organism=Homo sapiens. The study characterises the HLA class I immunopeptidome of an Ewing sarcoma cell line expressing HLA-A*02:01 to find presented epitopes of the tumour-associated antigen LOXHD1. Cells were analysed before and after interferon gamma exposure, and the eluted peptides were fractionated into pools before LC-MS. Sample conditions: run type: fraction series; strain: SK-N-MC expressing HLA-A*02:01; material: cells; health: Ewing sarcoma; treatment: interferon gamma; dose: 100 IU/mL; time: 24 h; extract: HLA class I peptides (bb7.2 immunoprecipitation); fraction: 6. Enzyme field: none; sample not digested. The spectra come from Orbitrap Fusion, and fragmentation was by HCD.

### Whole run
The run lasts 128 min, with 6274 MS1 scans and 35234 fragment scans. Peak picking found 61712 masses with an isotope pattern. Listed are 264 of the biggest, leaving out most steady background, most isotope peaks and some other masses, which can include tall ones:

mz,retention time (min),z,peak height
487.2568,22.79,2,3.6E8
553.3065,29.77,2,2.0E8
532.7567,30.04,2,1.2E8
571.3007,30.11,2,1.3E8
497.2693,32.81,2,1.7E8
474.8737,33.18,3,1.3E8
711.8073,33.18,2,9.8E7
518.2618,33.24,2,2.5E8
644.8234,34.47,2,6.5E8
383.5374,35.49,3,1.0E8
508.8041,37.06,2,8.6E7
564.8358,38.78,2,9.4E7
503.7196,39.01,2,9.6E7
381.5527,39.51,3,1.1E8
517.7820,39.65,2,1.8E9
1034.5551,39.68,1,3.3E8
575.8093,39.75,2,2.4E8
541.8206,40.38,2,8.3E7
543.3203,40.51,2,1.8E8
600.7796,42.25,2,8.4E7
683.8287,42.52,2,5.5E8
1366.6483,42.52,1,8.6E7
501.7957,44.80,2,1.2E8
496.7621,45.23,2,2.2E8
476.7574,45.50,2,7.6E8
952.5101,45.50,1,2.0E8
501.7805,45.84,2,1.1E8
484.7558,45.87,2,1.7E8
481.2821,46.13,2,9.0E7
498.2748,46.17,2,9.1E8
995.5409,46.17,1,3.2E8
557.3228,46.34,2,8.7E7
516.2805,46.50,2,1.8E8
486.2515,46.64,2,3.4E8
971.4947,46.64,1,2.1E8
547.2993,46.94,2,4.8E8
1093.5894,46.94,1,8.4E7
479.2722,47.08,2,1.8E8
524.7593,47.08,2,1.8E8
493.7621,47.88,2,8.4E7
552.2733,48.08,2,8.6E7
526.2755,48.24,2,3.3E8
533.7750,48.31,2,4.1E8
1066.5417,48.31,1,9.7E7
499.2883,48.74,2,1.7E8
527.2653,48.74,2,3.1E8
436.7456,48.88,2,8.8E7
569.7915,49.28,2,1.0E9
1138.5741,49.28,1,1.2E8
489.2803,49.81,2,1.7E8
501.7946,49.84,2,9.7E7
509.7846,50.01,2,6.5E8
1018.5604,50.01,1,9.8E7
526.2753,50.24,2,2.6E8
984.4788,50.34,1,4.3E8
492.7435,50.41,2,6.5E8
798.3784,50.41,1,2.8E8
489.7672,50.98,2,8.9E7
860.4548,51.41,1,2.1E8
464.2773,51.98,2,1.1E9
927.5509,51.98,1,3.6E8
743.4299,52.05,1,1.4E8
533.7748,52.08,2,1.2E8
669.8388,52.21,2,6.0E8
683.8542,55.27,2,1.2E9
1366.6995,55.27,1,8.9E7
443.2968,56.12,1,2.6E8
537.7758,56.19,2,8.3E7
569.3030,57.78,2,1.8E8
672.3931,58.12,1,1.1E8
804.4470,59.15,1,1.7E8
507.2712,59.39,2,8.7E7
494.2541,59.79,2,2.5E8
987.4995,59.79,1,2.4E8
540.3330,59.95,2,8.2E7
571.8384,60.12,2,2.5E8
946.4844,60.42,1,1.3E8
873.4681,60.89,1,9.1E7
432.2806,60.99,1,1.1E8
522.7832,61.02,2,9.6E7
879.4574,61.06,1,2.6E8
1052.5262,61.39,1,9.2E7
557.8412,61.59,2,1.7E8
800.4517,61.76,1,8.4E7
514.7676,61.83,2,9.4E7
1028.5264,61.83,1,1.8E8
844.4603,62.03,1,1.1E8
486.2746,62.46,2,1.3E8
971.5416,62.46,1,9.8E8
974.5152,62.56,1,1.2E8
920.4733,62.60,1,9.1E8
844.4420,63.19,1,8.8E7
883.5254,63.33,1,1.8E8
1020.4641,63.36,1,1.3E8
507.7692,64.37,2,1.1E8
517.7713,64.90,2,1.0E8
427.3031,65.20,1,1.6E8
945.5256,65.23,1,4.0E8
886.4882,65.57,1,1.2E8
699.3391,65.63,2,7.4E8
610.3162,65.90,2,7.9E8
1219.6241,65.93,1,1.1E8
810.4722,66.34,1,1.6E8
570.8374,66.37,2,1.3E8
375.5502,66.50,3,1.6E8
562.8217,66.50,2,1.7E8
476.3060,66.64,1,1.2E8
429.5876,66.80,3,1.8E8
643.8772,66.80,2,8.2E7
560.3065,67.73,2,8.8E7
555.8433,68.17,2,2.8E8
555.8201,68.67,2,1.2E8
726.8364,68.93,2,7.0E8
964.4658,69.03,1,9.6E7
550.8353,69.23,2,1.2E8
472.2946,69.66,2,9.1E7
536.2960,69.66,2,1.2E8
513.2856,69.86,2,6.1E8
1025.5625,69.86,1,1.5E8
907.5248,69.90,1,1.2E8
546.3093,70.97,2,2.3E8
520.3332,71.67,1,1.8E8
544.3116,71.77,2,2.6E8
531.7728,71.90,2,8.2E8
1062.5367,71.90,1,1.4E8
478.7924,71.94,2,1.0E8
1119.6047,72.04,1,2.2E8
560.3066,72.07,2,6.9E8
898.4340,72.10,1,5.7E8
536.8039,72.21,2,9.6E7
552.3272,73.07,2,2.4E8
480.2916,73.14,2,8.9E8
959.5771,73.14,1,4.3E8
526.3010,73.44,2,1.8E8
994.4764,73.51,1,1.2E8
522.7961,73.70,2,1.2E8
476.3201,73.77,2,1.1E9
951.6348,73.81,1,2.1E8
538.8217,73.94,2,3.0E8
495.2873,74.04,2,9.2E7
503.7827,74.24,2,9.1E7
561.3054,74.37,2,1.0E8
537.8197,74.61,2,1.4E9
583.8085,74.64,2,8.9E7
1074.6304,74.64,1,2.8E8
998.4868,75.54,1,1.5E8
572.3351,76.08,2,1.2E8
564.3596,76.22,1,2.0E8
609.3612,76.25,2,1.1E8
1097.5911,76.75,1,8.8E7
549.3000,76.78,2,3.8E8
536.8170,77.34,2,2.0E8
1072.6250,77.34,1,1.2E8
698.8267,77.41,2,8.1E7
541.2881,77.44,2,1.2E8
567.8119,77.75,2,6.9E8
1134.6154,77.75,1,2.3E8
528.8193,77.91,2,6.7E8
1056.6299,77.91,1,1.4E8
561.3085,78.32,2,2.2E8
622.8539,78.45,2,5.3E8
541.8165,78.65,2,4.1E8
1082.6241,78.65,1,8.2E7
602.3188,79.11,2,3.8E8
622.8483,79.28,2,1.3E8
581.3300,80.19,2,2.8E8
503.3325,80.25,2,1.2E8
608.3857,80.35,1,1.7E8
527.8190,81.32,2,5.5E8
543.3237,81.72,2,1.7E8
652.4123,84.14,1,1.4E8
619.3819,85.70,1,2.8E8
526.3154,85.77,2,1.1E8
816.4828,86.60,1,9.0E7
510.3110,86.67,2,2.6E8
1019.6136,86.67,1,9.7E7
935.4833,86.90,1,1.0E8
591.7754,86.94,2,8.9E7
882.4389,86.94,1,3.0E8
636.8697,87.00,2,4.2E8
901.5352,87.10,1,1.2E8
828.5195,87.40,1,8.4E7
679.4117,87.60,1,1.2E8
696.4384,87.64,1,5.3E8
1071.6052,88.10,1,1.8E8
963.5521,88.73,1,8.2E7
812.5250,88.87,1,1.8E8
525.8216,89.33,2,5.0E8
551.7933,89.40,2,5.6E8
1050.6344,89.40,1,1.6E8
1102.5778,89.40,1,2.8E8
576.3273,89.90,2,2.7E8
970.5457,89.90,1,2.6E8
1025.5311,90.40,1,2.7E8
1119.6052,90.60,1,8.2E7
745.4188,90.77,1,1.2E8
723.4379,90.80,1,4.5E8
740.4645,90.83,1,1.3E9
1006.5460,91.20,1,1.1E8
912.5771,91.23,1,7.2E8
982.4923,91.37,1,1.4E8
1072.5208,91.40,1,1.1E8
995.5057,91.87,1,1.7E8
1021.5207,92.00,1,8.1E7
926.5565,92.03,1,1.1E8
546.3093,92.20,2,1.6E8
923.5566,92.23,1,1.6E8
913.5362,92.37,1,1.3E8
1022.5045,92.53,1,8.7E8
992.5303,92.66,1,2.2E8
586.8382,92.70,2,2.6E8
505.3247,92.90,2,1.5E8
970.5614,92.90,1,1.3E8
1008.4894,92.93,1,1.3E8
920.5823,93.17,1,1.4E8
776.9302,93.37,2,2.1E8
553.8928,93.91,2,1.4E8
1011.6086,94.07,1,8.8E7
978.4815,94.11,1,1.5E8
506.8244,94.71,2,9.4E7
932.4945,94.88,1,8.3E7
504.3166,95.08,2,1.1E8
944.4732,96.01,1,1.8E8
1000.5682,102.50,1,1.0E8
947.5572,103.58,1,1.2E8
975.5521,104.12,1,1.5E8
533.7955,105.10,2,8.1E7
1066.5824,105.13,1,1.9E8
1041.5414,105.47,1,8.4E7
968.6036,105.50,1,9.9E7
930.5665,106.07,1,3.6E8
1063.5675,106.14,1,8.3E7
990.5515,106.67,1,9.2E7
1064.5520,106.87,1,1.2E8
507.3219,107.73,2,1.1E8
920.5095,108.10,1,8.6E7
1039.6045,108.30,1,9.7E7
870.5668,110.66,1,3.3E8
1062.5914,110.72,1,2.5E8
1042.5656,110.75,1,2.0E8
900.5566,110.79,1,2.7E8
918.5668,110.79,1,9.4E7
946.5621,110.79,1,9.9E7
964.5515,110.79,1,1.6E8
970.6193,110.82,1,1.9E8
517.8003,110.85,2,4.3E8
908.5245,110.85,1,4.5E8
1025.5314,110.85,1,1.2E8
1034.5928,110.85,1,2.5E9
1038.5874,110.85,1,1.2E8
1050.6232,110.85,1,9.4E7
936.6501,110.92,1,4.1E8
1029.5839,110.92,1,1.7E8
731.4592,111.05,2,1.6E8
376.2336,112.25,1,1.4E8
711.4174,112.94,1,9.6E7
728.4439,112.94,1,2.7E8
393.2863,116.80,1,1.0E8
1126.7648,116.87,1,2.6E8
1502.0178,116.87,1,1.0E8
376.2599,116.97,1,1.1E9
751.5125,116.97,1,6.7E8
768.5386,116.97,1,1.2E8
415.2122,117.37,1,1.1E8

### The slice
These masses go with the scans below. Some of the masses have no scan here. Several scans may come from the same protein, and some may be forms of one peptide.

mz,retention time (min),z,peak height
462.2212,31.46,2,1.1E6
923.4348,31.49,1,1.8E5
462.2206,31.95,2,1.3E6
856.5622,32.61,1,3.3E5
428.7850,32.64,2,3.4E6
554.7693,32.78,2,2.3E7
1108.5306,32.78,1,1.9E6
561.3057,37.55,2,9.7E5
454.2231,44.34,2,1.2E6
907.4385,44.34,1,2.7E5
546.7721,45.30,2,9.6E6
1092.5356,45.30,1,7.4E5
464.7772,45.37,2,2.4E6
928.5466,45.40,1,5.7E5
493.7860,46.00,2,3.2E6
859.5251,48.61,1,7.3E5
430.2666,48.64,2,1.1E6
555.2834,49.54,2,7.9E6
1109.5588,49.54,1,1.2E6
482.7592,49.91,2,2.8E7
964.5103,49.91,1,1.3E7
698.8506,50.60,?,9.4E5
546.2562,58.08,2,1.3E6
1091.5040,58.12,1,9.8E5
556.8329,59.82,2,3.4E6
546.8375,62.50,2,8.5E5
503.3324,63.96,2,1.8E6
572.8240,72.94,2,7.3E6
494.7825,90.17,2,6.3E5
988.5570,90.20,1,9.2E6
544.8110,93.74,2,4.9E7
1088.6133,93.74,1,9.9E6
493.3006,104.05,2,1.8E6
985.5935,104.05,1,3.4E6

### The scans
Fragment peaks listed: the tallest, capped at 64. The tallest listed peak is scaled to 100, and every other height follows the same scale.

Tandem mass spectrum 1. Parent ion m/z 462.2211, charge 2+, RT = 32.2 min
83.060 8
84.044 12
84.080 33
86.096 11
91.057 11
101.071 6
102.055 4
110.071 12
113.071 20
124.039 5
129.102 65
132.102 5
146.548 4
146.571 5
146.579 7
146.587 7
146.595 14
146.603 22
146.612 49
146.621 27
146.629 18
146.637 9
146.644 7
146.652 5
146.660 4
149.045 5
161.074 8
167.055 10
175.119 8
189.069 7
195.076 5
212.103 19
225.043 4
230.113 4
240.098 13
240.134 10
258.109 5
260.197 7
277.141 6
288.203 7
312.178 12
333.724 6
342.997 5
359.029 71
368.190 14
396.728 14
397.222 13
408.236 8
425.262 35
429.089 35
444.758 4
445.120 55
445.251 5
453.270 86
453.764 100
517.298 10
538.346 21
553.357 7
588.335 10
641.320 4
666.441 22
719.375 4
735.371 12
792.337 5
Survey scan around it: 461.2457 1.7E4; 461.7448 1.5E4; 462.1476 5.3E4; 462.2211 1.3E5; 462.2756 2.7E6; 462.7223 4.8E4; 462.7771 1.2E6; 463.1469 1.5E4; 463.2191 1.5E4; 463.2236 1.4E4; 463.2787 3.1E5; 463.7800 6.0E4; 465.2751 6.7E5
Interpretation: GMM(ox)AGAEKL
Probability: 90%
Source protein: Antiviral innate immune response receptor RIG-I (RIGI, O95786)
Explained peaks: 84.04 immonium E-H2O; 84.08 immonium K-NH3; 86.10 immonium L/I; 102.06 immonium E; 132.10 y1; 161.07 a2; 189.07 b2; 260.20 y2; 368.19 y7++; 517.30 y5; 588.34 y6; 735.37 y7; 792.34 b8

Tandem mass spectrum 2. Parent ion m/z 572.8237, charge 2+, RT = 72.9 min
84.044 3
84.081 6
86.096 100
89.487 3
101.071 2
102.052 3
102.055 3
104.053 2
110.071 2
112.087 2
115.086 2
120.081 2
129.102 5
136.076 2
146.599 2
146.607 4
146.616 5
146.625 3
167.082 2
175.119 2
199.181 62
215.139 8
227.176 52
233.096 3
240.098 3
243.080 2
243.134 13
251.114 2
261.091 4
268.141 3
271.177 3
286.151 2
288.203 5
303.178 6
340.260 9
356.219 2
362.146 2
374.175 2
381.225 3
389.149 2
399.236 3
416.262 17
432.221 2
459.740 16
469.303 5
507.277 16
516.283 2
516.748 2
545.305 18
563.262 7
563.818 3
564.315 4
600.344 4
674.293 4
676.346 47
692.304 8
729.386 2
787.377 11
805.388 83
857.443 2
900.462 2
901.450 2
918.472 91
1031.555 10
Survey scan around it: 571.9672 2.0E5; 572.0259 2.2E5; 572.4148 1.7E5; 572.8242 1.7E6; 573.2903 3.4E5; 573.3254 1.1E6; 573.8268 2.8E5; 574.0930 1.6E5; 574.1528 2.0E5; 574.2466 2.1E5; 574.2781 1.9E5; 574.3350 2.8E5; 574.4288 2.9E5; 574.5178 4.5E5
Interpretation: LLIEMEQRL
Probability: 99%
Source protein: Creatine kinase B-type (CKB, P12277)
Explained peaks: 84.04 immonium E-H2O; 86.10 immonium L/I; 101.07 immonium Q; 102.06 immonium E; 104.05 immonium M; 112.09 immonium R-NH3; 199.18 a2; 215.14 int(IE-CO); 227.18 b2; 233.10 int(EM-CO); 243.08 int(EM-H2O); 243.13 int(IE); 261.09 int(EM); 271.18 y2-NH3; 288.20 y2; 340.26 b3; 356.22 int(LIE); 374.18 int(IEM); 389.15 int(MEQ); 399.24 y3-NH3; 416.26 y3; 459.74 y7++; 469.30 b4; 507.28 b8++; 516.28 y8++; 545.31 y4; 563.82 p-H2O++; 564.32 p-NH3++; 600.34 b5; 676.35 y5; 729.39 b6; 787.38 y6-H2O; 805.39 y6; 857.44 b7; 900.46 y7-H2O; 901.45 y7-NH3; 918.47 y7; 1031.56 y8

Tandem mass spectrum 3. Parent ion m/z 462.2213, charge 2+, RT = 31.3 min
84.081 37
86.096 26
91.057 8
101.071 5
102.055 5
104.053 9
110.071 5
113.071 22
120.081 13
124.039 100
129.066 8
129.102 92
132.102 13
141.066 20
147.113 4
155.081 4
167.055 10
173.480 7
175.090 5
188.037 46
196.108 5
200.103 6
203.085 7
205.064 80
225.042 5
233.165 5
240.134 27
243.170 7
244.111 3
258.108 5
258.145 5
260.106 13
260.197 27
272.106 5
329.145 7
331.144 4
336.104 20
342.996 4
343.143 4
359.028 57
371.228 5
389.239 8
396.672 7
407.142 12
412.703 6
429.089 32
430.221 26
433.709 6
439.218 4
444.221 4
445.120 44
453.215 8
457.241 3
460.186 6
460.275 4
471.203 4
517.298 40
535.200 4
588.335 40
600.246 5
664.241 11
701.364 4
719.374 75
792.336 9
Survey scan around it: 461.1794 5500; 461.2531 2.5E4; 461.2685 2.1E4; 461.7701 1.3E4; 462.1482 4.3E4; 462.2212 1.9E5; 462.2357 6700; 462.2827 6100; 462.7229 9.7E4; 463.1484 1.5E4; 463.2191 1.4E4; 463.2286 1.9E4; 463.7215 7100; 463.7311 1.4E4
Same precursor as scan 1. A modification may sit on another residue here, which would move the fragments between the two sites. Shared peaks include scan 1's b8, y1, y2, y5 and y6.
Interpretation: GM(ox)MAGAEKL
Probability: 99%
Source protein: Antiviral innate immune response receptor RIG-I (RIGI, O95786)
Explained peaks: 84.08 immonium K-NH3; 86.10 immonium L/I; 102.06 immonium E; 104.05 immonium M; 132.10 y1; 141.07 b2-CH4SO; 200.10 int(AGA); 205.06 b2; 243.17 y2-NH3; 258.11 int(GAE); 260.11 int(MAG); 260.20 y2; 272.11 b3-CH4SO; 329.15 int(AGAE); 331.14 int(MAGA); 336.10 b3; 343.14 b4-CH4SO; 371.23 y3-H2O; 389.24 y3; 396.67 b8++; 407.14 b4; 430.22 p-CH4SO++; 433.71 y8++; 453.22 p-H2O++; 460.28 y4; 471.20 b6-CH4SO; 517.30 y5; 535.20 b6; 588.34 y6; 600.25 b7-CH4SO; 664.24 b7; 701.36 y7-H2O; 719.37 y7; 792.34 b8

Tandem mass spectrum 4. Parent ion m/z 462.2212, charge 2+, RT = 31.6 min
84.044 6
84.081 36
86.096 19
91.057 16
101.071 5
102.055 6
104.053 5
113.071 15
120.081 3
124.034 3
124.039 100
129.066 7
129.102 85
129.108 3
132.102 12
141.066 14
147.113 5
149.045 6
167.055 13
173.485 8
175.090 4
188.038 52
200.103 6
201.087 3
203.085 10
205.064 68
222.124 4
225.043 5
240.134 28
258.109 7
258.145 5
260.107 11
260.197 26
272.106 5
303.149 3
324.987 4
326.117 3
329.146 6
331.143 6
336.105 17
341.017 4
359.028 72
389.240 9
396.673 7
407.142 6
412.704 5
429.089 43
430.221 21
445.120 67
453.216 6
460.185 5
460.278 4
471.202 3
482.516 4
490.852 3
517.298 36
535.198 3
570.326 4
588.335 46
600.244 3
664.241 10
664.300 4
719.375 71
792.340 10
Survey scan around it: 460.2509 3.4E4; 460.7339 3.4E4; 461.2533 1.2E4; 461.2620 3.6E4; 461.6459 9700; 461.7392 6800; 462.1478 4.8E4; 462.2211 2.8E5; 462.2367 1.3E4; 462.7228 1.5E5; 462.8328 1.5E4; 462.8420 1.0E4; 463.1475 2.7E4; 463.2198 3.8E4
The same precursor as scan 3 and at about the same time. The peaks in common include scan 3's b8++, y1, y2, y3, y4, y5, y6 and y7.
Interpretation: GM(ox)MAGAEKL
Probability: 99%
Source protein: Antiviral innate immune response receptor RIG-I (RIGI, O95786)
Explained peaks: 84.04 immonium E-H2O; 84.08 immonium K-NH3; 86.10 immonium L/I; 102.06 immonium E; 104.05 immonium M; 132.10 y1; 141.07 b2-CH4SO; 200.10 int(AGA); 205.06 b2; 258.11 int(GAE); 260.11 int(MAG); 260.20 y2; 272.11 b3-CH4SO; 329.15 int(AGAE); 331.14 int(MAGA); 336.11 b3; 389.24 y3; 396.67 b8++; 407.14 b4; 430.22 p-CH4SO++; 453.22 p-H2O++; 460.28 y4; 471.20 b6-CH4SO; 517.30 y5; 535.20 b6; 570.33 y6-H2O; 588.34 y6; 600.24 b7-CH4SO; 664.24 b7; 719.38 y7; 792.34 b8

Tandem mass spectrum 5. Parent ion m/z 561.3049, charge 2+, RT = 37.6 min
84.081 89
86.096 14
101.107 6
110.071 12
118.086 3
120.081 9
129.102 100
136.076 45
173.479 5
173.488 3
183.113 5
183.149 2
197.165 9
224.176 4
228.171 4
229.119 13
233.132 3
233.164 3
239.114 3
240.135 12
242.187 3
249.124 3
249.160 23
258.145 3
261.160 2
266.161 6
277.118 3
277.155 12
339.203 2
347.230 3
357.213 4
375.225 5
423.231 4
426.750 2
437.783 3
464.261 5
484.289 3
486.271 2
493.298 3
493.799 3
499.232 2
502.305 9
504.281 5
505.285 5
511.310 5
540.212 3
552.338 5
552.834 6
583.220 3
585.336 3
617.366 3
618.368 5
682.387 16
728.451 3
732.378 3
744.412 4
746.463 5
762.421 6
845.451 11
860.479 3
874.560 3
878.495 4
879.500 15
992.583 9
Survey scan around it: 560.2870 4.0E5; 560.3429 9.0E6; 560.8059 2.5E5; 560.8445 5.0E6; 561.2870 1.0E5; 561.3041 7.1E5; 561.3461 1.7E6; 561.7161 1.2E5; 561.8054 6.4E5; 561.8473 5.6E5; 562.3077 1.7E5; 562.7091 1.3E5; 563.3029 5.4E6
Interpretation: YLYPTHKSL
Probability: 99%
Source protein: Zinc finger CCCH-type with G patch domain-containing protein (ZGPAT, Q8N5A5)
Explained peaks: 84.08 immonium K-NH3; 86.10 immonium L/I; 101.11 immonium K; 110.07 immonium H; 136.08 immonium Y; 249.16 a2; 277.16 b2; 347.23 y3; 423.23 y7++; 464.26 int(PTHK); 484.29 y4; 499.23 int(YPTH); 585.34 y5; 682.39 y6; 845.45 y7

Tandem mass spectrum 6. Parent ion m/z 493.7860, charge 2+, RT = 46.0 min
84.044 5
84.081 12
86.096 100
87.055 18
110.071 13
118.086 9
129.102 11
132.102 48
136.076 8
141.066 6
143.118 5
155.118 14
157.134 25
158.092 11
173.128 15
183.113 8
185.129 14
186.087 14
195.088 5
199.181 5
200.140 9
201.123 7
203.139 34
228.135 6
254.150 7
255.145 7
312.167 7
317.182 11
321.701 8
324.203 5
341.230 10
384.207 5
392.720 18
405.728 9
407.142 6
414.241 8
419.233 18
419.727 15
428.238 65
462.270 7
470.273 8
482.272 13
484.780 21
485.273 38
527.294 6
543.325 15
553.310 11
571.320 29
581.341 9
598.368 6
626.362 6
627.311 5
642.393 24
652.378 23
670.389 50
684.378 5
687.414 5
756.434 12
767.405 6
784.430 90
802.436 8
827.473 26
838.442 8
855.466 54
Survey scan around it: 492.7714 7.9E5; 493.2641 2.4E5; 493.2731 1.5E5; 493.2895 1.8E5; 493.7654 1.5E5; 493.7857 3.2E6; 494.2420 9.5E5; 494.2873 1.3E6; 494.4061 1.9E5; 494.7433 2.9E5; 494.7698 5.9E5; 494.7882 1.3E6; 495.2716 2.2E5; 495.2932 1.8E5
Interpretation: ALRETVNAL
Probability: 99%
Source protein: Lysine-specific demethylase 3B (KDM3B, Q7LBC6)
Explained peaks: 84.04 immonium E-H2O; 86.10 immonium L/I; 87.06 immonium N; 132.10 y1; 157.13 a2; 158.09 int(NA-CO); 173.13 int(TV-CO); 183.11 int(TV-H2O); 185.13 b2; 186.09 int(NA); 201.12 int(TV); 203.14 y2; 317.18 y3; 324.20 b3-NH3; 341.23 b3; 384.21 b7-NH3++; 392.72 b7++; 419.23 b8-H2O++; 419.73 b8-NH3++; 428.24 b8++; 470.27 b4; 484.78 p-H2O++; 485.27 p-NH3++; 543.33 a5; 553.31 b5-H2O; 571.32 b5; 642.39 a6; 652.38 b6-H2O; 670.39 b6; 756.43 a7; 767.41 b7-NH3; 784.43 b7; 802.44 y7; 827.47 a8; 838.44 b8-NH3; 855.47 b8

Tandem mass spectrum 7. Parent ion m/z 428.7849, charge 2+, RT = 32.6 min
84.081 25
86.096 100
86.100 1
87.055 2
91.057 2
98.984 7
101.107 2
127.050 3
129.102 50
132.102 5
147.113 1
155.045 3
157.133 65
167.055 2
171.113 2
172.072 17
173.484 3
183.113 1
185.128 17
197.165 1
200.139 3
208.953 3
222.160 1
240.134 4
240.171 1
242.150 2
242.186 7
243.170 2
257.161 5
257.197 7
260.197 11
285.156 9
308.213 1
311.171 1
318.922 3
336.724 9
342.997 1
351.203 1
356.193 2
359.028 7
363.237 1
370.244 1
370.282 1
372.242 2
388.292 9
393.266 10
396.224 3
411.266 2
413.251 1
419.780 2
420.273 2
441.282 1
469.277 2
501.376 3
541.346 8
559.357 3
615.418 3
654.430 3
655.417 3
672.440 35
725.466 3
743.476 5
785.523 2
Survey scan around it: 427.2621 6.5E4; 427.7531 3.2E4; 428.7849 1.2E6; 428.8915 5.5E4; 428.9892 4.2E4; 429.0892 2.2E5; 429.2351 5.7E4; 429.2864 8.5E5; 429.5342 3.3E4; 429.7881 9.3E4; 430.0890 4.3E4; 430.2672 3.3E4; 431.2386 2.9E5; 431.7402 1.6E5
Interpretation: ALGNIKKL
Probability: 99%
Source protein: Borealin (CDCA8, Q53HL2)
Explained peaks: 84.08 immonium K-NH3; 86.10 immonium L/I; 87.06 immonium N; 101.11 immonium K; 132.10 y1; 157.13 a2; 171.11 int(LG); 172.07 int(GN); 185.13 b2; 242.15 b3; 242.19 y2-H2O; 243.17 y2-NH3; 257.20 int(KK); 260.20 y2; 285.16 int(LGN); 308.21 y5++; 336.72 y6++; 356.19 b4; 363.24 b7++; 370.28 y3-H2O; 388.29 y3; 393.27 y7++; 413.25 int(GNIK); 419.78 p-H2O++; 420.27 p-NH3++; 441.28 a5; 469.28 b5; 501.38 y4; 615.42 y5; 655.42 y6-NH3; 672.44 y6; 725.47 b7; 785.52 y7

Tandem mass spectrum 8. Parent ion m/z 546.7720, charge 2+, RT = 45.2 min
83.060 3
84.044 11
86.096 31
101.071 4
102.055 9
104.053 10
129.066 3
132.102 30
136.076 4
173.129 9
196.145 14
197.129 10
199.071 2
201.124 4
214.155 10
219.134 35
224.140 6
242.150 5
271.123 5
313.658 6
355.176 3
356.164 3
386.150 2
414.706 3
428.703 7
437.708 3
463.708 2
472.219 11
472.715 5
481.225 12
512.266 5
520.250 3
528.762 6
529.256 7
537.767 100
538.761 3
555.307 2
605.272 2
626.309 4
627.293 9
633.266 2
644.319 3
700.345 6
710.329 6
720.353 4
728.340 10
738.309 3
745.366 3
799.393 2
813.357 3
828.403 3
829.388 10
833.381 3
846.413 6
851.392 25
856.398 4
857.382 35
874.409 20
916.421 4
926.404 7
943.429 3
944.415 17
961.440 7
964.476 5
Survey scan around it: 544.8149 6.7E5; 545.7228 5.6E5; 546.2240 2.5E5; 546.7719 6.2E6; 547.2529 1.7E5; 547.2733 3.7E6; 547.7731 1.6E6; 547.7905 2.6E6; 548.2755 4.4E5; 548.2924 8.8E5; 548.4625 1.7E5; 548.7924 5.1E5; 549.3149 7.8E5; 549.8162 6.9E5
Interpretation: QLMRDTESL
Probability: 99%
Source protein: Antiviral innate immune response receptor RIG-I (RIGI, O95786)
Explained peaks: 84.04 immonium E-H2O; 86.10 immonium L/I; 101.07 a1; 102.06 immonium E; 104.05 immonium M; 132.10 y1; 201.12 y2-H2O; 214.16 a2; 219.13 y2; 224.14 b2-H2O; 242.15 b2; 313.66 b5-H2O++; 355.18 b3-H2O; 356.16 b3-NH3; 428.70 b7-H2O++; 437.71 b7++; 472.22 b8-H2O++; 472.72 b8-NH3++; 481.23 b8++; 512.27 b4-NH3; 537.77 p-H2O++; 626.31 b5-H2O; 627.29 b5-NH3; 644.32 b5; 720.35 y6; 728.34 b6-NH3; 745.37 b6; 833.38 y7-H2O; 846.41 a7; 851.39 y7; 856.40 b7-H2O; 857.38 b7-NH3; 874.41 b7; 943.43 b8-H2O; 944.42 b8-NH3; 961.44 b8; 964.48 y8

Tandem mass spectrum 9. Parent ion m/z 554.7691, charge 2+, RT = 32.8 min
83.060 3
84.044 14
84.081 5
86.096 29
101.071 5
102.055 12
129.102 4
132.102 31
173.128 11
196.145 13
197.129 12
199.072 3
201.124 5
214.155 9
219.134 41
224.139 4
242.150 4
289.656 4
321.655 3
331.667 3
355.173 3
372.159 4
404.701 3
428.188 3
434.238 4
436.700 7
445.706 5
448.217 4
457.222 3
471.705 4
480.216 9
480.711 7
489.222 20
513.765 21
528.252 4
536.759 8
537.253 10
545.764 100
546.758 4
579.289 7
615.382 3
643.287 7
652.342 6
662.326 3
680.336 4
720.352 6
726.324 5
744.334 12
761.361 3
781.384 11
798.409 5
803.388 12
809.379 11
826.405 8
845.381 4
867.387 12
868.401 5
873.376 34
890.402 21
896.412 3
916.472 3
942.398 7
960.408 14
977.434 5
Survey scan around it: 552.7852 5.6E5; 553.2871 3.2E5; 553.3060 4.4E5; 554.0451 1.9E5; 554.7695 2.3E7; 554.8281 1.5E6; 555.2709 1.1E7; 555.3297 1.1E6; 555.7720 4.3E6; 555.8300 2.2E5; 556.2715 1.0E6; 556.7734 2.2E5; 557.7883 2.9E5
Against scan 8, the neutral mass is about 15.99 Da heavier. Recurring here: that scan's b2, y1, y2 and y6. Moved by the same mass, divided by the ion's charge: scan 8's b6 to 761.36, b7 to 890.40, b7++ to 445.71, b8 to 977.43, b8++ to 489.22.
Interpretation: QLM(ox)RDTESL
Probability: 99%
Source protein: Antiviral innate immune response receptor RIG-I (RIGI, O95786)
Explained peaks: 84.04 immonium E-H2O; 86.10 immonium L/I; 101.07 a1; 102.06 immonium E; 132.10 y1; 201.12 y2-H2O; 214.16 a2; 219.13 y2; 224.14 b2-H2O; 242.15 b2; 321.66 b5-H2O++; 372.16 b3-NH3; 436.70 b7-H2O++; 445.71 b7++; 480.22 b8-H2O++; 480.71 b8-NH3++; 489.22 b8++; 545.76 p-H2O++; 643.29 b5-NH3; 720.35 y6; 744.33 b6-NH3; 761.36 b6; 803.39 y7-CH4SO; 826.41 b7-CH4SO; 867.39 y7; 873.38 b7-NH3; 890.40 b7; 916.47 y8-CH4SO; 960.41 b8-NH3; 977.43 b8

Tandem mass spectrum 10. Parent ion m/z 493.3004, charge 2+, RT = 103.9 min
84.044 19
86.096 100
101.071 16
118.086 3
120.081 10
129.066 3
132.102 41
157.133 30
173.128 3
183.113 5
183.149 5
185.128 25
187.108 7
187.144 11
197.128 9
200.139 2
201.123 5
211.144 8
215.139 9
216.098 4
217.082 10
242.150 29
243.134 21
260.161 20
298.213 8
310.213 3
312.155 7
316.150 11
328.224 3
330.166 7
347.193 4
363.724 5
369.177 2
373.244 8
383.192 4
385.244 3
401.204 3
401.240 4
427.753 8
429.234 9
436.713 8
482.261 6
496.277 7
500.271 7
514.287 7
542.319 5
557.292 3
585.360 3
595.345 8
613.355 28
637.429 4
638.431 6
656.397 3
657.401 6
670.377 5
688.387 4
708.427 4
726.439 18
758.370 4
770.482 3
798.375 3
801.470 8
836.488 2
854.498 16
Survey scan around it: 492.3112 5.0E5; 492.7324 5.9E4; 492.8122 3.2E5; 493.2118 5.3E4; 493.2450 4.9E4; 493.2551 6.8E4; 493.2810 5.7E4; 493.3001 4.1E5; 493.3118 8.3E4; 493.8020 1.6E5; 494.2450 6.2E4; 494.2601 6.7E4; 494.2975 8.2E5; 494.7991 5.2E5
Interpretation: ALLSEVIQL
Probability: 99%
Source protein: Neuronal membrane glycoprotein M6-b (GPM6B, Q13491)
Explained peaks: 84.04 immonium E-H2O; 86.10 immonium L/I; 101.07 immonium Q; 132.10 y1; 157.13 a2; 173.13 int(LS-CO); 183.11 int(LS-H2O); 185.13 b2; 201.12 int(LS); 217.08 int(SE); 242.15 y2-H2O; 243.13 y2-NH3; 260.16 y2; 298.21 b3; 312.16 int(LSE-H2O); 316.15 int(SEV); 330.17 int(LSE); 373.24 y3; 385.24 b4; 429.23 int(LSEV); 496.28 b5-H2O; 514.29 b5; 585.36 a6; 595.35 b6-H2O; 613.36 b6; 670.38 y6-H2O; 688.39 y6; 708.43 b7-H2O; 726.44 b7; 801.47 y7; 836.49 b8-H2O; 854.50 b8
Probably co-isolated: TLLPLVSQI [z=2] - 215.14 b2; 328.22 b3; 347.19 y3; 637.43 b6; 656.40 y6

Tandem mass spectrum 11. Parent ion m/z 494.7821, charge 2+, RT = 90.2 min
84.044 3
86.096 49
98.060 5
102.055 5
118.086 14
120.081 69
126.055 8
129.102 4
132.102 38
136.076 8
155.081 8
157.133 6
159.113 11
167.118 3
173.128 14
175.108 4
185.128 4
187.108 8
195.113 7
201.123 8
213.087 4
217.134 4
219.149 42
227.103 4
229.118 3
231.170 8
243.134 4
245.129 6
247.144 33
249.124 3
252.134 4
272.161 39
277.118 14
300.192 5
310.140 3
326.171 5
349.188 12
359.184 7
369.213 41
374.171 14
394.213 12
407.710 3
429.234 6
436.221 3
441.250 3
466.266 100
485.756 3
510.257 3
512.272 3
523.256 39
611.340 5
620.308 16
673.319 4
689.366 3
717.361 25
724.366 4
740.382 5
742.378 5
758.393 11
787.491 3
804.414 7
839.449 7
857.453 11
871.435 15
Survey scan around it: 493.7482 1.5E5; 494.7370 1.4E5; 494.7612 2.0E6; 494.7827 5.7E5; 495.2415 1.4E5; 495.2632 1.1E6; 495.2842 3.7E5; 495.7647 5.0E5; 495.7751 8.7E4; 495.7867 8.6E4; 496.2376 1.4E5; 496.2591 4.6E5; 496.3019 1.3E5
Interpretation: SVLETVEVL
Probability: 99%
Source protein: Uridine 5'-monophosphate synthase (UMPS, P11172)
Explained peaks: 84.04 immonium E-H2O; 86.10 immonium L/I; 102.06 immonium E; 132.10 y1; 159.11 a2; 187.11 b2; 231.17 y2; 300.19 b3; 429.23 b4; 512.27 b5-H2O; 611.34 b6-H2O; 689.37 y6; 740.38 b7-H2O; 758.39 b7; 839.45 b8-H2O; 857.45 b8
Probably co-isolated: FVFEPPPGV [z=2] - 118.09 y1; 175.11 y2; 247.14 b2; 272.16 y3; 369.21 y4; 394.21 b3; 466.27 y5; 523.26 b4; 620.31 b5; 717.36 b6; 742.38 y7; 871.44 b8

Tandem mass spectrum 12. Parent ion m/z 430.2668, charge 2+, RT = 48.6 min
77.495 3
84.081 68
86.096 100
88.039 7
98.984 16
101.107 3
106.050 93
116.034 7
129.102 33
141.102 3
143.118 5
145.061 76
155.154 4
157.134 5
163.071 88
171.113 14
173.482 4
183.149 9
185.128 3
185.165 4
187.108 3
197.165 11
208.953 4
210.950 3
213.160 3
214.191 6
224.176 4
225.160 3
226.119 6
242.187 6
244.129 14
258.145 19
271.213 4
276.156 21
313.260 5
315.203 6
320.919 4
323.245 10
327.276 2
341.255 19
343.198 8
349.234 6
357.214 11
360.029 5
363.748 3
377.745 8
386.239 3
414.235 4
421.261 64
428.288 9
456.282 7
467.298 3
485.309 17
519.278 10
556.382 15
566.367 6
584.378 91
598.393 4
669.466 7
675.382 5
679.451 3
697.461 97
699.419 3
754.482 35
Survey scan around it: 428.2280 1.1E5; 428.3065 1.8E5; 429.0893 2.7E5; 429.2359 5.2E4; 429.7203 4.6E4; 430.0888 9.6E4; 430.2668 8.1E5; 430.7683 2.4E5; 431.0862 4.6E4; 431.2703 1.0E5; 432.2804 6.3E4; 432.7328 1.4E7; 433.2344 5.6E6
Interpretation: KLVSGVLGS
Probability: 99%
Source protein: Lysine-specific demethylase 3B (KDM3B, Q7LBC6)
Explained peaks: 84.08 immonium K-NH3; 86.10 immonium L/I; 88.04 y1-H2O; 101.11 a1; 106.05 y1; 143.12 int(LG-CO); 145.06 y2-H2O; 163.07 y2; 171.11 int(LG); 185.17 int(LV-CO); 187.11 int(VS); 213.16 int(LV); 214.19 a2; 224.18 b2-H2O; 225.16 b2-NH3; 226.12 int(VSG-H2O); 242.19 b2; 244.13 int(VSG); 258.15 y3-H2O; 276.16 y3; 313.26 a3; 323.25 b3-H2O; 341.26 b3; 343.20 int(VSGV); 349.23 b7++; 357.21 y4-H2O; 377.75 b8++; 414.24 y5-H2O; 421.26 p-H2O++; 428.29 b4; 467.30 b5-H2O; 485.31 b5; 519.28 y6; 556.38 a6; 566.37 b6-H2O; 584.38 b6; 669.47 a7; 679.45 b7-H2O; 697.46 b7; 754.48 b8

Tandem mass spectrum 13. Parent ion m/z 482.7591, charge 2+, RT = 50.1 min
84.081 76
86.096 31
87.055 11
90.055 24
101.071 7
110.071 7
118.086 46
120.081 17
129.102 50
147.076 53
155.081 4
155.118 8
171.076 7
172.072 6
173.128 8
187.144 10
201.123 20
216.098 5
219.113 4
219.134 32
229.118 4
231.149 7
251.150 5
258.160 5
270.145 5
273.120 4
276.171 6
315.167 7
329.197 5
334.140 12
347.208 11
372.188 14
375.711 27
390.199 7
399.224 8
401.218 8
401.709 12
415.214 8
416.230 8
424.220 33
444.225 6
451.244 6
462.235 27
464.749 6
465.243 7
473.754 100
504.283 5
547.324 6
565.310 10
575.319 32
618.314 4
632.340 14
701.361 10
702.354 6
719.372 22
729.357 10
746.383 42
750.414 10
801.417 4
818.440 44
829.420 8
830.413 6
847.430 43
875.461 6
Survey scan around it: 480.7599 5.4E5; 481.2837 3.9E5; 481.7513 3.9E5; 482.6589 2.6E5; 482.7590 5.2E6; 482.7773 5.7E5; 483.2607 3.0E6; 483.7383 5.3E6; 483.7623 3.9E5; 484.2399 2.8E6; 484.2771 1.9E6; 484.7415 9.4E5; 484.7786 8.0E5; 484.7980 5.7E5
Interpretation: KFADIGNTV
Probability: 99%
Source protein: Uridine 5'-monophosphate synthase (UMPS, P11172)
Explained peaks: 84.08 immonium K-NH3; 86.10 immonium L/I; 87.06 immonium N; 118.09 y1; 120.08 immonium F; 172.07 int(GN); 201.12 y2-H2O; 216.10 int(NT); 219.11 int(FA); 219.13 y2; 229.12 int(DI); 258.16 b2-H2O; 273.12 int(GNT); 276.17 b2; 315.17 y3-H2O; 329.20 b3-H2O; 334.14 int(FAD); 347.21 b3; 372.19 y4-H2O; 390.20 y4; 415.21 b8-H2O++; 424.22 b8++; 444.23 b4-H2O; 462.24 b4; 473.75 p-H2O++; 547.32 a5; 575.32 b5; 618.31 y6; 632.34 b6; 729.36 b7-NH3; 746.38 b7; 829.42 b8-H2O; 830.41 b8-NH3; 847.43 b8
Probably co-isolated: KLFDNTVGA [z=2] - 90.06 y1; 147.08 y2; 504.28 b4; 719.37 b6; 818.44 b7; 875.46 b8

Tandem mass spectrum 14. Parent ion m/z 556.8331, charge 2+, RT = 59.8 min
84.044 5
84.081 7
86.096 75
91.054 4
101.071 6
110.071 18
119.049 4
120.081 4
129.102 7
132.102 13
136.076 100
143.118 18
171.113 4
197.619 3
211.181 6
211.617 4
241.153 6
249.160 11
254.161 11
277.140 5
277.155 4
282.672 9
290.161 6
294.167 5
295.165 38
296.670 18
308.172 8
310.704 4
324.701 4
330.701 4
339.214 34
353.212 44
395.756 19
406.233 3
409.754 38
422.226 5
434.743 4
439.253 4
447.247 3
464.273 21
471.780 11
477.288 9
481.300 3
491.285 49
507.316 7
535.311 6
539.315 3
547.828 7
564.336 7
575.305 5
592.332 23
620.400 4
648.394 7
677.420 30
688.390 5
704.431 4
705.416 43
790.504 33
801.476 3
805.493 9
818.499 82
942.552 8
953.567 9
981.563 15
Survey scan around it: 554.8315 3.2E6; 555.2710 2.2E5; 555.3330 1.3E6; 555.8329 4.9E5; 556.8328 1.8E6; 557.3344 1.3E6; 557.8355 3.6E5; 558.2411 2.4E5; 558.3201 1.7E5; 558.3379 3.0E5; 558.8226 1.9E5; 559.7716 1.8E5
Interpretation: GLHRQLLYI
Probability: 99%
Source protein: NADH dehydrogenase [ubiquinone] 1 subunit C2 (NDUFC2, O95298) (or a close relative)
Explained peaks: 84.04 immonium Q-NH3; 86.10 immonium L/I; 101.07 immonium Q; 110.07 immonium H; 132.10 y1; 136.08 immonium Y; 143.12 a2; 171.11 b2; 277.16 y2-H2O; 290.16 b3-H2O; 294.17 int(HR); 295.17 y2; 296.67 b5++; 308.17 b3; 353.21 b6++; 409.75 b7++; 422.23 int(HRQ); 447.25 b4-NH3; 464.27 b4; 471.78 y7++; 491.29 b8++; 535.31 int(LHRQ); 547.83 p-H2O++; 564.34 a5; 575.31 b5-NH3; 592.33 b5; 677.42 a6; 688.39 b6-NH3; 705.42 b6; 790.50 a7; 801.48 b7-NH3; 805.49 y6; 818.50 b7; 942.55 y7; 953.57 a8; 981.56 b8

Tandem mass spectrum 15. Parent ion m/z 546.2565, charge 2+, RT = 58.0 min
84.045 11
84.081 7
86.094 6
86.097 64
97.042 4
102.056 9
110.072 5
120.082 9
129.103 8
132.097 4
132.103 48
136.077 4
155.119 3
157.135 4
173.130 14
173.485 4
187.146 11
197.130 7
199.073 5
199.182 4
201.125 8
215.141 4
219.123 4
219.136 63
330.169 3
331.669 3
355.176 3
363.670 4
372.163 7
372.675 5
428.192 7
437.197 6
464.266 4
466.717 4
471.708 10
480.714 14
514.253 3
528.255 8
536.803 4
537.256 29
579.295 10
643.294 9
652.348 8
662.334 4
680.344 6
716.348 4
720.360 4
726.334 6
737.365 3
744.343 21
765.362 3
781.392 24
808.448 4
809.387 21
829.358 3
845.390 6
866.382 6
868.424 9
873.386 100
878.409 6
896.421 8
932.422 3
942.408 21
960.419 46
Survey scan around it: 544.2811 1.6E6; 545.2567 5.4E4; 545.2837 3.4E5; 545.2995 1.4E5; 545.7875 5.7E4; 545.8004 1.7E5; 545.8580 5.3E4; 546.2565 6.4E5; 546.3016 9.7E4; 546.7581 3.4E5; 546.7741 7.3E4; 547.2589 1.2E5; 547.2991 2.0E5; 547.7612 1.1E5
Relative to scan 9, the neutral mass is about 17.03 Da lighter. Recurring here: that scan's y1, y2 and y6. Shifted by that mass, divided by the ion's charge: that scan's b6 to 744.34, b7 to 873.39, b7++ to 437.20, b8 to 960.42, b8++ to 480.71.
Interpretation: (pyro)-QLM(ox)RDTESL
Probability: 99%
Source protein: Antiviral innate immune response receptor RIG-I (RIGI, O95786)
Explained peaks: 84.05 a1; 86.10 immonium L/I; 102.06 immonium E; 132.10 y1; 197.13 a2; 201.13 y2-H2O; 219.14 y2; 330.17 y3-H2O; 363.67 b6-H2O++; 372.16 b3; 372.68 b6++; 428.19 b7-H2O++; 437.20 b7++; 464.27 b4-CH4SO; 471.71 b8-H2O++; 480.71 b8++; 537.26 p-H2O++; 579.30 b5-CH4SO; 643.29 b5; 680.34 b6-CH4SO; 716.35 a6; 720.36 y6; 726.33 b6-H2O; 744.34 b6; 809.39 b7-CH4SO; 845.39 a7; 873.39 b7; 896.42 b8-CH4SO; 932.42 a8; 942.41 b8-H2O; 960.42 b8

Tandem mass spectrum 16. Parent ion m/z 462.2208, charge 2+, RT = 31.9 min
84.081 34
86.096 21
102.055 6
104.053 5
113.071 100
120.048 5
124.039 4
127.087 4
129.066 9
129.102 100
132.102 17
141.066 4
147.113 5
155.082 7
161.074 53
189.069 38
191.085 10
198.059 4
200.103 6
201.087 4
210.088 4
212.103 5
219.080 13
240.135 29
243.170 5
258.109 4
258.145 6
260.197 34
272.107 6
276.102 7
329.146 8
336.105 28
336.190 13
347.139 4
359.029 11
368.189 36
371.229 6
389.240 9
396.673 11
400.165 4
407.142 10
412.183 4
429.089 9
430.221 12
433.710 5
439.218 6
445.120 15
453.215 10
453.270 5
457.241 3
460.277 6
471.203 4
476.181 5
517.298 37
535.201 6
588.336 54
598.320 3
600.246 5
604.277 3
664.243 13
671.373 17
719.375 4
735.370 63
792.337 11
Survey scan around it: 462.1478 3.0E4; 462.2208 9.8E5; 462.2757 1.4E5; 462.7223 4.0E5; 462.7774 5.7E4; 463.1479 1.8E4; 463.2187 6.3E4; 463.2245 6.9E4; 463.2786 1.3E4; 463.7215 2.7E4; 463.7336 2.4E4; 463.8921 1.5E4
Same precursor as scan 1 and at about the same time. The peaks in common include that scan's b2, b8, y1, y2, y5, y6, y7 and y7++.
Interpretation: GMM(ox)AGAEKL
Probability: 99%
Source protein: Antiviral innate immune response receptor RIG-I (RIGI, O95786)
Explained peaks: 84.08 immonium K-NH3; 86.10 immonium L/I; 102.06 immonium E; 104.05 immonium M; 129.07 int(AG); 132.10 y1; 161.07 a2; 189.07 b2; 191.09 int(M(ox)A-CO); 200.10 int(AGA); 201.09 int(AE); 219.08 int(M(ox)A); 240.14 int(EK-H2O); 243.17 y2-NH3; 258.11 int(GAE); 258.15 int(EK); 260.20 y2; 272.11 b3-CH4SO; 276.10 int(M(ox)AG); 329.15 int(AGAE); 336.11 b3; 336.19 y7-CH4SO++; 347.14 int(M(ox)AGA); 368.19 y7++; 371.23 y3-H2O; 389.24 y3; 396.67 b8++; 400.17 b5-CH4SO; 407.14 b4; 430.22 p-CH4SO++; 433.71 y8++; 453.22 p-H2O++; 460.28 y4; 471.20 b6-CH4SO; 517.30 y5; 535.20 b6; 588.34 y6; 600.25 b7-CH4SO; 664.24 b7; 671.37 y7-CH4SO; 735.37 y7; 792.34 b8

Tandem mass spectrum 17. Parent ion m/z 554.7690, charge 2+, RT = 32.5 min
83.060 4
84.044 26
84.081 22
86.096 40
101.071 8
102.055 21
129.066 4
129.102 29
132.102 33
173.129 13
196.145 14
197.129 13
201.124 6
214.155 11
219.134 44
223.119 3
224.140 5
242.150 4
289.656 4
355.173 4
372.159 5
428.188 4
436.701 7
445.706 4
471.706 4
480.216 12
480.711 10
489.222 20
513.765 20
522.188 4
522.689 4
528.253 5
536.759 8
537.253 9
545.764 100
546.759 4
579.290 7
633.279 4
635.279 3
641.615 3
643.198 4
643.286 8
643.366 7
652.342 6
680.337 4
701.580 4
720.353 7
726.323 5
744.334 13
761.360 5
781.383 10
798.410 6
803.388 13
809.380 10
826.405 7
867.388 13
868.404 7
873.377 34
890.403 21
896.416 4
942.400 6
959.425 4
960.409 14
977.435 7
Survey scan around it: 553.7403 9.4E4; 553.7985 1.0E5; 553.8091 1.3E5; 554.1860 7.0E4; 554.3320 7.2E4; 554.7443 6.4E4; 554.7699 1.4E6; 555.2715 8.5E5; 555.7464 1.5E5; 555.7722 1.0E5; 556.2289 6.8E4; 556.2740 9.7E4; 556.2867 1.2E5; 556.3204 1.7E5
Same precursor as scan 9 and at about the same time. The peaks in common include scan 9's b7, b7++, b8, b8++, y1, y2, y6 and y7.
Interpretation: QLM(ox)RDTESL
Probability: 99%
Source protein: Antiviral innate immune response receptor RIG-I (RIGI, O95786)
Explained peaks: 84.04 immonium E-H2O; 86.10 immonium L/I; 101.07 a1; 102.06 immonium E; 132.10 y1; 201.12 y2-H2O; 214.16 a2; 219.13 y2; 224.14 b2-H2O; 242.15 b2; 372.16 b3-NH3; 436.70 b7-H2O++; 445.71 b7++; 480.22 b8-H2O++; 480.71 b8-NH3++; 489.22 b8++; 545.76 p-H2O++; 643.29 b5-NH3; 720.35 y6; 744.33 b6-NH3; 761.36 b6; 803.39 y7-CH4SO; 826.41 b7-CH4SO; 867.39 y7; 873.38 b7-NH3; 890.40 b7; 959.43 b8-H2O; 960.41 b8-NH3; 977.44 b8

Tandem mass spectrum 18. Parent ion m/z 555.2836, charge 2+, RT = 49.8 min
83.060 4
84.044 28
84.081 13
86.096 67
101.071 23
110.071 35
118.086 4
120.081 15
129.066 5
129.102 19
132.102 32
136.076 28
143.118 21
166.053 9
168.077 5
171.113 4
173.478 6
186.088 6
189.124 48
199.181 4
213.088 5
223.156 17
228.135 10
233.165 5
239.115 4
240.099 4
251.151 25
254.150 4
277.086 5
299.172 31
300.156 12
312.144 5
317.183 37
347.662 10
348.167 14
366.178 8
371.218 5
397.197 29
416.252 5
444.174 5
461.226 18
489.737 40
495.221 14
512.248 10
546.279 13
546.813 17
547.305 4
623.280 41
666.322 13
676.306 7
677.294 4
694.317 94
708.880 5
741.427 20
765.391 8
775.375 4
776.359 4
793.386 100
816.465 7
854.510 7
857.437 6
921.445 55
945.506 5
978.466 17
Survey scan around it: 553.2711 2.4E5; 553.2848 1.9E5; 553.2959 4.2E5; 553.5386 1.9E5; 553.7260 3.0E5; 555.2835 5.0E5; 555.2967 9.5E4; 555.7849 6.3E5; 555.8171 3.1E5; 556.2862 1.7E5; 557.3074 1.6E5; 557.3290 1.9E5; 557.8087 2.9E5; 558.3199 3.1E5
Interpretation: HLDEQAVQGL
Probability: 99%
Source protein: Tubulin-specific chaperone D (TBCD, Q9BTW9)
Explained peaks: 84.04 immonium E-H2O; 86.10 immonium L/I; 101.07 immonium Q; 110.07 immonium H; 132.10 y1; 171.11 y2-H2O; 186.09 int(QG); 189.12 y2; 223.16 a2; 228.14 int(VQ); 251.15 b2; 299.17 y3-H2O; 300.16 y3-NH3; 312.14 b5++; 317.18 y3; 347.66 b6++; 348.17 b3-H2O; 366.18 b3; 397.20 b7++; 416.25 y4; 444.17 int(DEQA); 461.23 b8++; 489.74 b9++; 495.22 b4; 546.28 p-H2O++; 623.28 b5; 666.32 a6; 676.31 b6-H2O; 677.29 b6-NH3; 694.32 b6; 765.39 a7; 775.38 b7-H2O; 776.36 b7-NH3; 793.39 b7; 921.45 b8; 978.47 b9

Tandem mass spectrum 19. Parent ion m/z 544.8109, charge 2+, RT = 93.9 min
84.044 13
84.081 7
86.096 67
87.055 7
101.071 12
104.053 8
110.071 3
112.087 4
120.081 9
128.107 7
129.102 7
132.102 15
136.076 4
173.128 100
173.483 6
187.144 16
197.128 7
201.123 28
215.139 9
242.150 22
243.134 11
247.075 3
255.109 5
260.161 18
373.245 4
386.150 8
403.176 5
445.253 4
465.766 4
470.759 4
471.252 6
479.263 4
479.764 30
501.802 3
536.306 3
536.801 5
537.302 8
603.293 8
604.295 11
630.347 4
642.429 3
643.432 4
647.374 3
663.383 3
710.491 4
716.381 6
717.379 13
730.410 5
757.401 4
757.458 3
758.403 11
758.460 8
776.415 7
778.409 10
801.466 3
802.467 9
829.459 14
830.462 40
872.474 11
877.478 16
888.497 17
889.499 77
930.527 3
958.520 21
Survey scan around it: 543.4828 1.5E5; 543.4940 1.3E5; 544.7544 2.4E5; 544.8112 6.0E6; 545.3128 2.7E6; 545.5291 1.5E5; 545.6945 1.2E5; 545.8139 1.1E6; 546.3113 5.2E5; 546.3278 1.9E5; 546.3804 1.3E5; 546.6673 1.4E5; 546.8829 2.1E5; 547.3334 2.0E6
Interpretation: SIMDRILQI
Probability: 99%
Source protein: Tubulin-specific chaperone D (TBCD, Q9BTW9)
Explained peaks: 84.04 immonium Q-NH3; 86.10 immonium L/I; 101.07 immonium Q; 104.05 immonium M; 112.09 immonium R-NH3; 132.10 y1; 173.13 a2; 201.12 b2; 242.15 y2-H2O; 243.13 y2-NH3; 260.16 y2; 373.25 y3; 403.18 int(MDR); 479.26 b8++; 603.29 b5; 642.43 y5; 716.38 b6; 757.46 y6; 801.47 a7; 829.46 b7; 888.50 y7

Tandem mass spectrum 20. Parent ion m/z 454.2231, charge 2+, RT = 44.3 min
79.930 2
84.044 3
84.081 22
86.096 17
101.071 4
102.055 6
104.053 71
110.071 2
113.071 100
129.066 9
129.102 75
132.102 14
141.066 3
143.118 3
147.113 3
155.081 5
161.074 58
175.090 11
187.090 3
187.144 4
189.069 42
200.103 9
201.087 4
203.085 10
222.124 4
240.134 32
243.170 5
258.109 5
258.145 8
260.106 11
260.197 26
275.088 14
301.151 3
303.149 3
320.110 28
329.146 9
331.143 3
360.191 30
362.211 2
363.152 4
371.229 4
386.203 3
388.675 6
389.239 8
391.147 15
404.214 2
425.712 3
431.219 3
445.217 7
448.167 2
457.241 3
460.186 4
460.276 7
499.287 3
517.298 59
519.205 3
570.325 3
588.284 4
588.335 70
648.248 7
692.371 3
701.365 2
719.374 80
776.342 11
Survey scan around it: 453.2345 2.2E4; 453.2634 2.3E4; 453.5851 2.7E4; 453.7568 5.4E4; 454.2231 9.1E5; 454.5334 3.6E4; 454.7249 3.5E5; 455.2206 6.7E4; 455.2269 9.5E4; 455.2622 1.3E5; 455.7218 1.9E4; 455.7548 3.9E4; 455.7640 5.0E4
Compared with scan 16, the neutral mass is about 16.00 Da lighter. Recurring here: that scan's b2, y1, y2, y3, y4, y5 and y6. Shifted by that mass: scan 16's b3 to 320.11, b4 to 391.15, b6 to 519.21, b7 to 648.25, b8 to 776.34.
Interpretation: GMMAGAEKL
Probability: 99%
Source protein: Antiviral innate immune response receptor RIG-I (RIGI, O95786)
Explained peaks: 84.04 immonium E-H2O; 84.08 immonium K-NH3; 86.10 immonium L/I; 101.07 int(AG-CO); 102.06 immonium E; 104.05 immonium M; 129.07 int(AG); 132.10 y1; 161.07 a2; 175.09 int(MA-CO); 189.07 b2; 200.10 int(AGA); 201.09 int(AE); 203.09 int(MA); 240.13 int(EK-H2O); 243.17 y2-NH3; 258.11 int(GAE); 258.15 int(EK); 260.11 int(MAG); 260.20 y2; 320.11 b3; 329.15 int(AGAE); 331.14 int(MAGA); 360.19 y7++; 363.15 a4; 371.23 y3-H2O; 386.20 int(GAEK); 388.68 b8++; 389.24 y3; 391.15 b4; 425.71 y8++; 445.22 p-H2O++; 448.17 b5; 460.28 y4; 499.29 y5-H2O; 517.30 y5; 519.21 b6; 570.33 y6-H2O; 588.34 y6; 648.25 b7; 701.37 y7-H2O; 719.37 y7; 776.34 b8

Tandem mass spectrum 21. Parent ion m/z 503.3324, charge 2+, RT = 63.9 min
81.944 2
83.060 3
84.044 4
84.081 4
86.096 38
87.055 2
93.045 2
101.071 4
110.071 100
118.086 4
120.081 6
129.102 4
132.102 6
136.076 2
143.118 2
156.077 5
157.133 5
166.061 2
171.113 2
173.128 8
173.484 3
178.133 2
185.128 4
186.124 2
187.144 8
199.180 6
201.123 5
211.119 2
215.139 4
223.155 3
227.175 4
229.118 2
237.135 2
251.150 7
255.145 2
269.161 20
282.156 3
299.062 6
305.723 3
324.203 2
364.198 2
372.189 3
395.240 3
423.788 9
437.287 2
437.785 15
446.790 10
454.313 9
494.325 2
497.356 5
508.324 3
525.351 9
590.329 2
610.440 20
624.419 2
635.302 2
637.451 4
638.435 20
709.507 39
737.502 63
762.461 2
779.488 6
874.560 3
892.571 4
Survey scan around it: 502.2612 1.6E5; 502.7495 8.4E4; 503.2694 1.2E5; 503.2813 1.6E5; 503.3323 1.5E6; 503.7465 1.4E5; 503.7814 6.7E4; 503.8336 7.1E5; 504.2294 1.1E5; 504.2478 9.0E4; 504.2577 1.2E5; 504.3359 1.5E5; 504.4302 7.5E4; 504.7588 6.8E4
Interpretation: LLARALVHL
Probability: 99%
Source protein: Uncharacterized aarF domain-containing protein kinase 5 (ADCK5, Q3MIX3)
Explained peaks: 86.10 immonium L/I; 110.07 immonium H; 132.10 y1; 157.13 int(LA-CO); 185.13 int(LA); 199.18 a2; 227.18 b2; 237.14 int(VH); 251.15 y2-H2O; 269.16 y2; 437.29 b4-NH3; 437.79 b8++; 446.79 y8++; 454.31 b4; 494.33 p-H2O++; 497.36 a5; 508.32 b5-NH3; 525.35 b5; 610.44 a6; 638.44 b6; 709.51 a7; 737.50 b7; 762.46 y7-NH3; 779.49 y7; 874.56 b8; 892.57 y8

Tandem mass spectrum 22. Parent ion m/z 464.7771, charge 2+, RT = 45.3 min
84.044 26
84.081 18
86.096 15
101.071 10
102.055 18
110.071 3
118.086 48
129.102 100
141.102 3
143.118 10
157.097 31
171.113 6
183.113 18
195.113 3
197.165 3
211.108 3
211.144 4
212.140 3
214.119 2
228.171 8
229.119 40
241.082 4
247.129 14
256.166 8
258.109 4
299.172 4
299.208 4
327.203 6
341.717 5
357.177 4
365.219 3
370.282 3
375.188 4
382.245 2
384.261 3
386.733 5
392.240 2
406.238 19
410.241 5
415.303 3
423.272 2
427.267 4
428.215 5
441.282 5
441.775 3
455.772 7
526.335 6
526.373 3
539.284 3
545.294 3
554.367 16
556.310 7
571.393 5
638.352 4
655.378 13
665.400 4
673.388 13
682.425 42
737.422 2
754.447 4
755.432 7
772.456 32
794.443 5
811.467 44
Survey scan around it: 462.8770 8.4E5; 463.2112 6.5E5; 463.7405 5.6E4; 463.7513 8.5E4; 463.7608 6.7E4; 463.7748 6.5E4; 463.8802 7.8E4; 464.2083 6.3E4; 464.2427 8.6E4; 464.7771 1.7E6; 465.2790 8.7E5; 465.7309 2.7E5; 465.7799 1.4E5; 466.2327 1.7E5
Interpretation: GVVKGLQEV
Probability: 99%
Source protein: Uridine 5'-monophosphate synthase (UMPS, P11172)
Explained peaks: 84.04 immonium E-H2O; 84.08 immonium K-NH3; 86.10 immonium L/I; 101.07 immonium Q; 102.06 immonium E; 118.09 y1; 129.10 a2; 143.12 int(GL-CO); 157.10 b2; 171.11 int(GL); 212.14 b5-H2O++; 228.17 a3; 229.12 y2-H2O; 247.13 y2; 256.17 b3; 258.11 int(QE); 299.17 int(GLQ); 299.21 int(KGL); 341.72 b7++; 357.18 y3-H2O; 375.19 y3; 384.26 b4; 386.73 y7++; 406.24 b8++; 423.27 b5-H2O; 427.27 int(KGLQ); 428.22 int(GLQE); 441.28 b5; 455.77 p-H2O++; 526.37 a6; 545.29 y5; 554.37 b6; 655.38 y6-H2O; 665.40 b7-NH3; 673.39 y6; 682.43 b7; 754.45 y7-H2O; 755.43 y7-NH3; 772.46 y7; 794.44 b8-NH3; 811.47 b8

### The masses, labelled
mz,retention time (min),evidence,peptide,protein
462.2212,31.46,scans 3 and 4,GM(ox)MAGAEKL,RIGI
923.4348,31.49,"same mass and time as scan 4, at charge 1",GM(ox)MAGAEKL,RIGI
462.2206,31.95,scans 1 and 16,GMM(ox)AGAEKL,RIGI
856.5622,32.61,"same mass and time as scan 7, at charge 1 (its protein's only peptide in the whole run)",ALGNIKKL,CDCA8 (rests on one peptide)
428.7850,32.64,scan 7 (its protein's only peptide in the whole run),ALGNIKKL,CDCA8 (rests on one peptide)
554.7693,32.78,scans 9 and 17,QLM(ox)RDTESL,RIGI
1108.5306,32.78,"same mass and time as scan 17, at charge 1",QLM(ox)RDTESL,RIGI
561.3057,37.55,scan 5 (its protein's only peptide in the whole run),YLYPTHKSL,ZGPAT (rests on one peptide)
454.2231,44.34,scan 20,GMMAGAEKL,RIGI
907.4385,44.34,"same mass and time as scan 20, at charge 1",GMMAGAEKL,RIGI
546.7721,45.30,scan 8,QLMRDTESL,RIGI
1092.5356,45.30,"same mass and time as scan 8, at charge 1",QLMRDTESL,RIGI
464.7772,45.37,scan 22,GVVKGLQEV,UMPS
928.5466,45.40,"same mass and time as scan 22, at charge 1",GVVKGLQEV,UMPS
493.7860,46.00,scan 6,ALRETVNAL,KDM3B
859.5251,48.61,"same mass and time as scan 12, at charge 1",KLVSGVLGS,KDM3B
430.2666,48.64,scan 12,KLVSGVLGS,KDM3B
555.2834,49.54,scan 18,HLDEQAVQGL,TBCD
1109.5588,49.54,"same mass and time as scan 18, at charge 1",HLDEQAVQGL,TBCD
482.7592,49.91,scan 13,KFADIGNTV,UMPS
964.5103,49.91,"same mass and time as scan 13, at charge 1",KFADIGNTV,UMPS
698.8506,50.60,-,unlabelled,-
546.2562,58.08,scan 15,(pyro)-QLM(ox)RDTESL,RIGI
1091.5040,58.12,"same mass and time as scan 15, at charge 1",(pyro)-QLM(ox)RDTESL,RIGI
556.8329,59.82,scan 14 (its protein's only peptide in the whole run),GLHRQLLYI,NDUFC2 (or a close relative) (rests on one peptide)
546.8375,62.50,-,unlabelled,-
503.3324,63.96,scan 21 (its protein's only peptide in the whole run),LLARALVHL,ADCK5 (rests on one peptide)
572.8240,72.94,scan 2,LLIEMEQRL,CKB
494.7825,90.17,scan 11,SVLETVEVL,UMPS
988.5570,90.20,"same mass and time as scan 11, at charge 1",SVLETVEVL,UMPS
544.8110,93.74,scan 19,SIMDRILQI,TBCD
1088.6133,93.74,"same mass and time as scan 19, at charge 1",SIMDRILQI,TBCD
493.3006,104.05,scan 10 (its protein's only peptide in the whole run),ALLSEVIQL,GPM6B (rests on one peptide)
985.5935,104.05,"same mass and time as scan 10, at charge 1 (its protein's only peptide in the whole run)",ALLSEVIQL,GPM6B (rests on one peptide)

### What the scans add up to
- Scans 1, 3, 4, 8, 9, 15, 16, 17 and 20: 2 peptides of Antiviral innate immune response receptor RIG-I (RIGI, O95786). These scans cover residues 147-155 and 477-485 of its 925 residues.
- Scans 6 and 12: 2 peptides of Lysine-specific demethylase 3B (KDM3B, Q7LBC6). These scans cover residues 173-181 and 700-708 of its 1761 residues.
- Scans 11, 13 and 22: 3 peptides of Uridine 5'-monophosphate synthase (UMPS, P11172). These scans cover residues 131-139, 314-322 and 349-357 of its 480 residues.
- Scans 18 and 19: 2 peptides of Tubulin-specific chaperone D (TBCD, Q9BTW9). These scans cover residues 184-192 and 646-655 of its 1192 residues.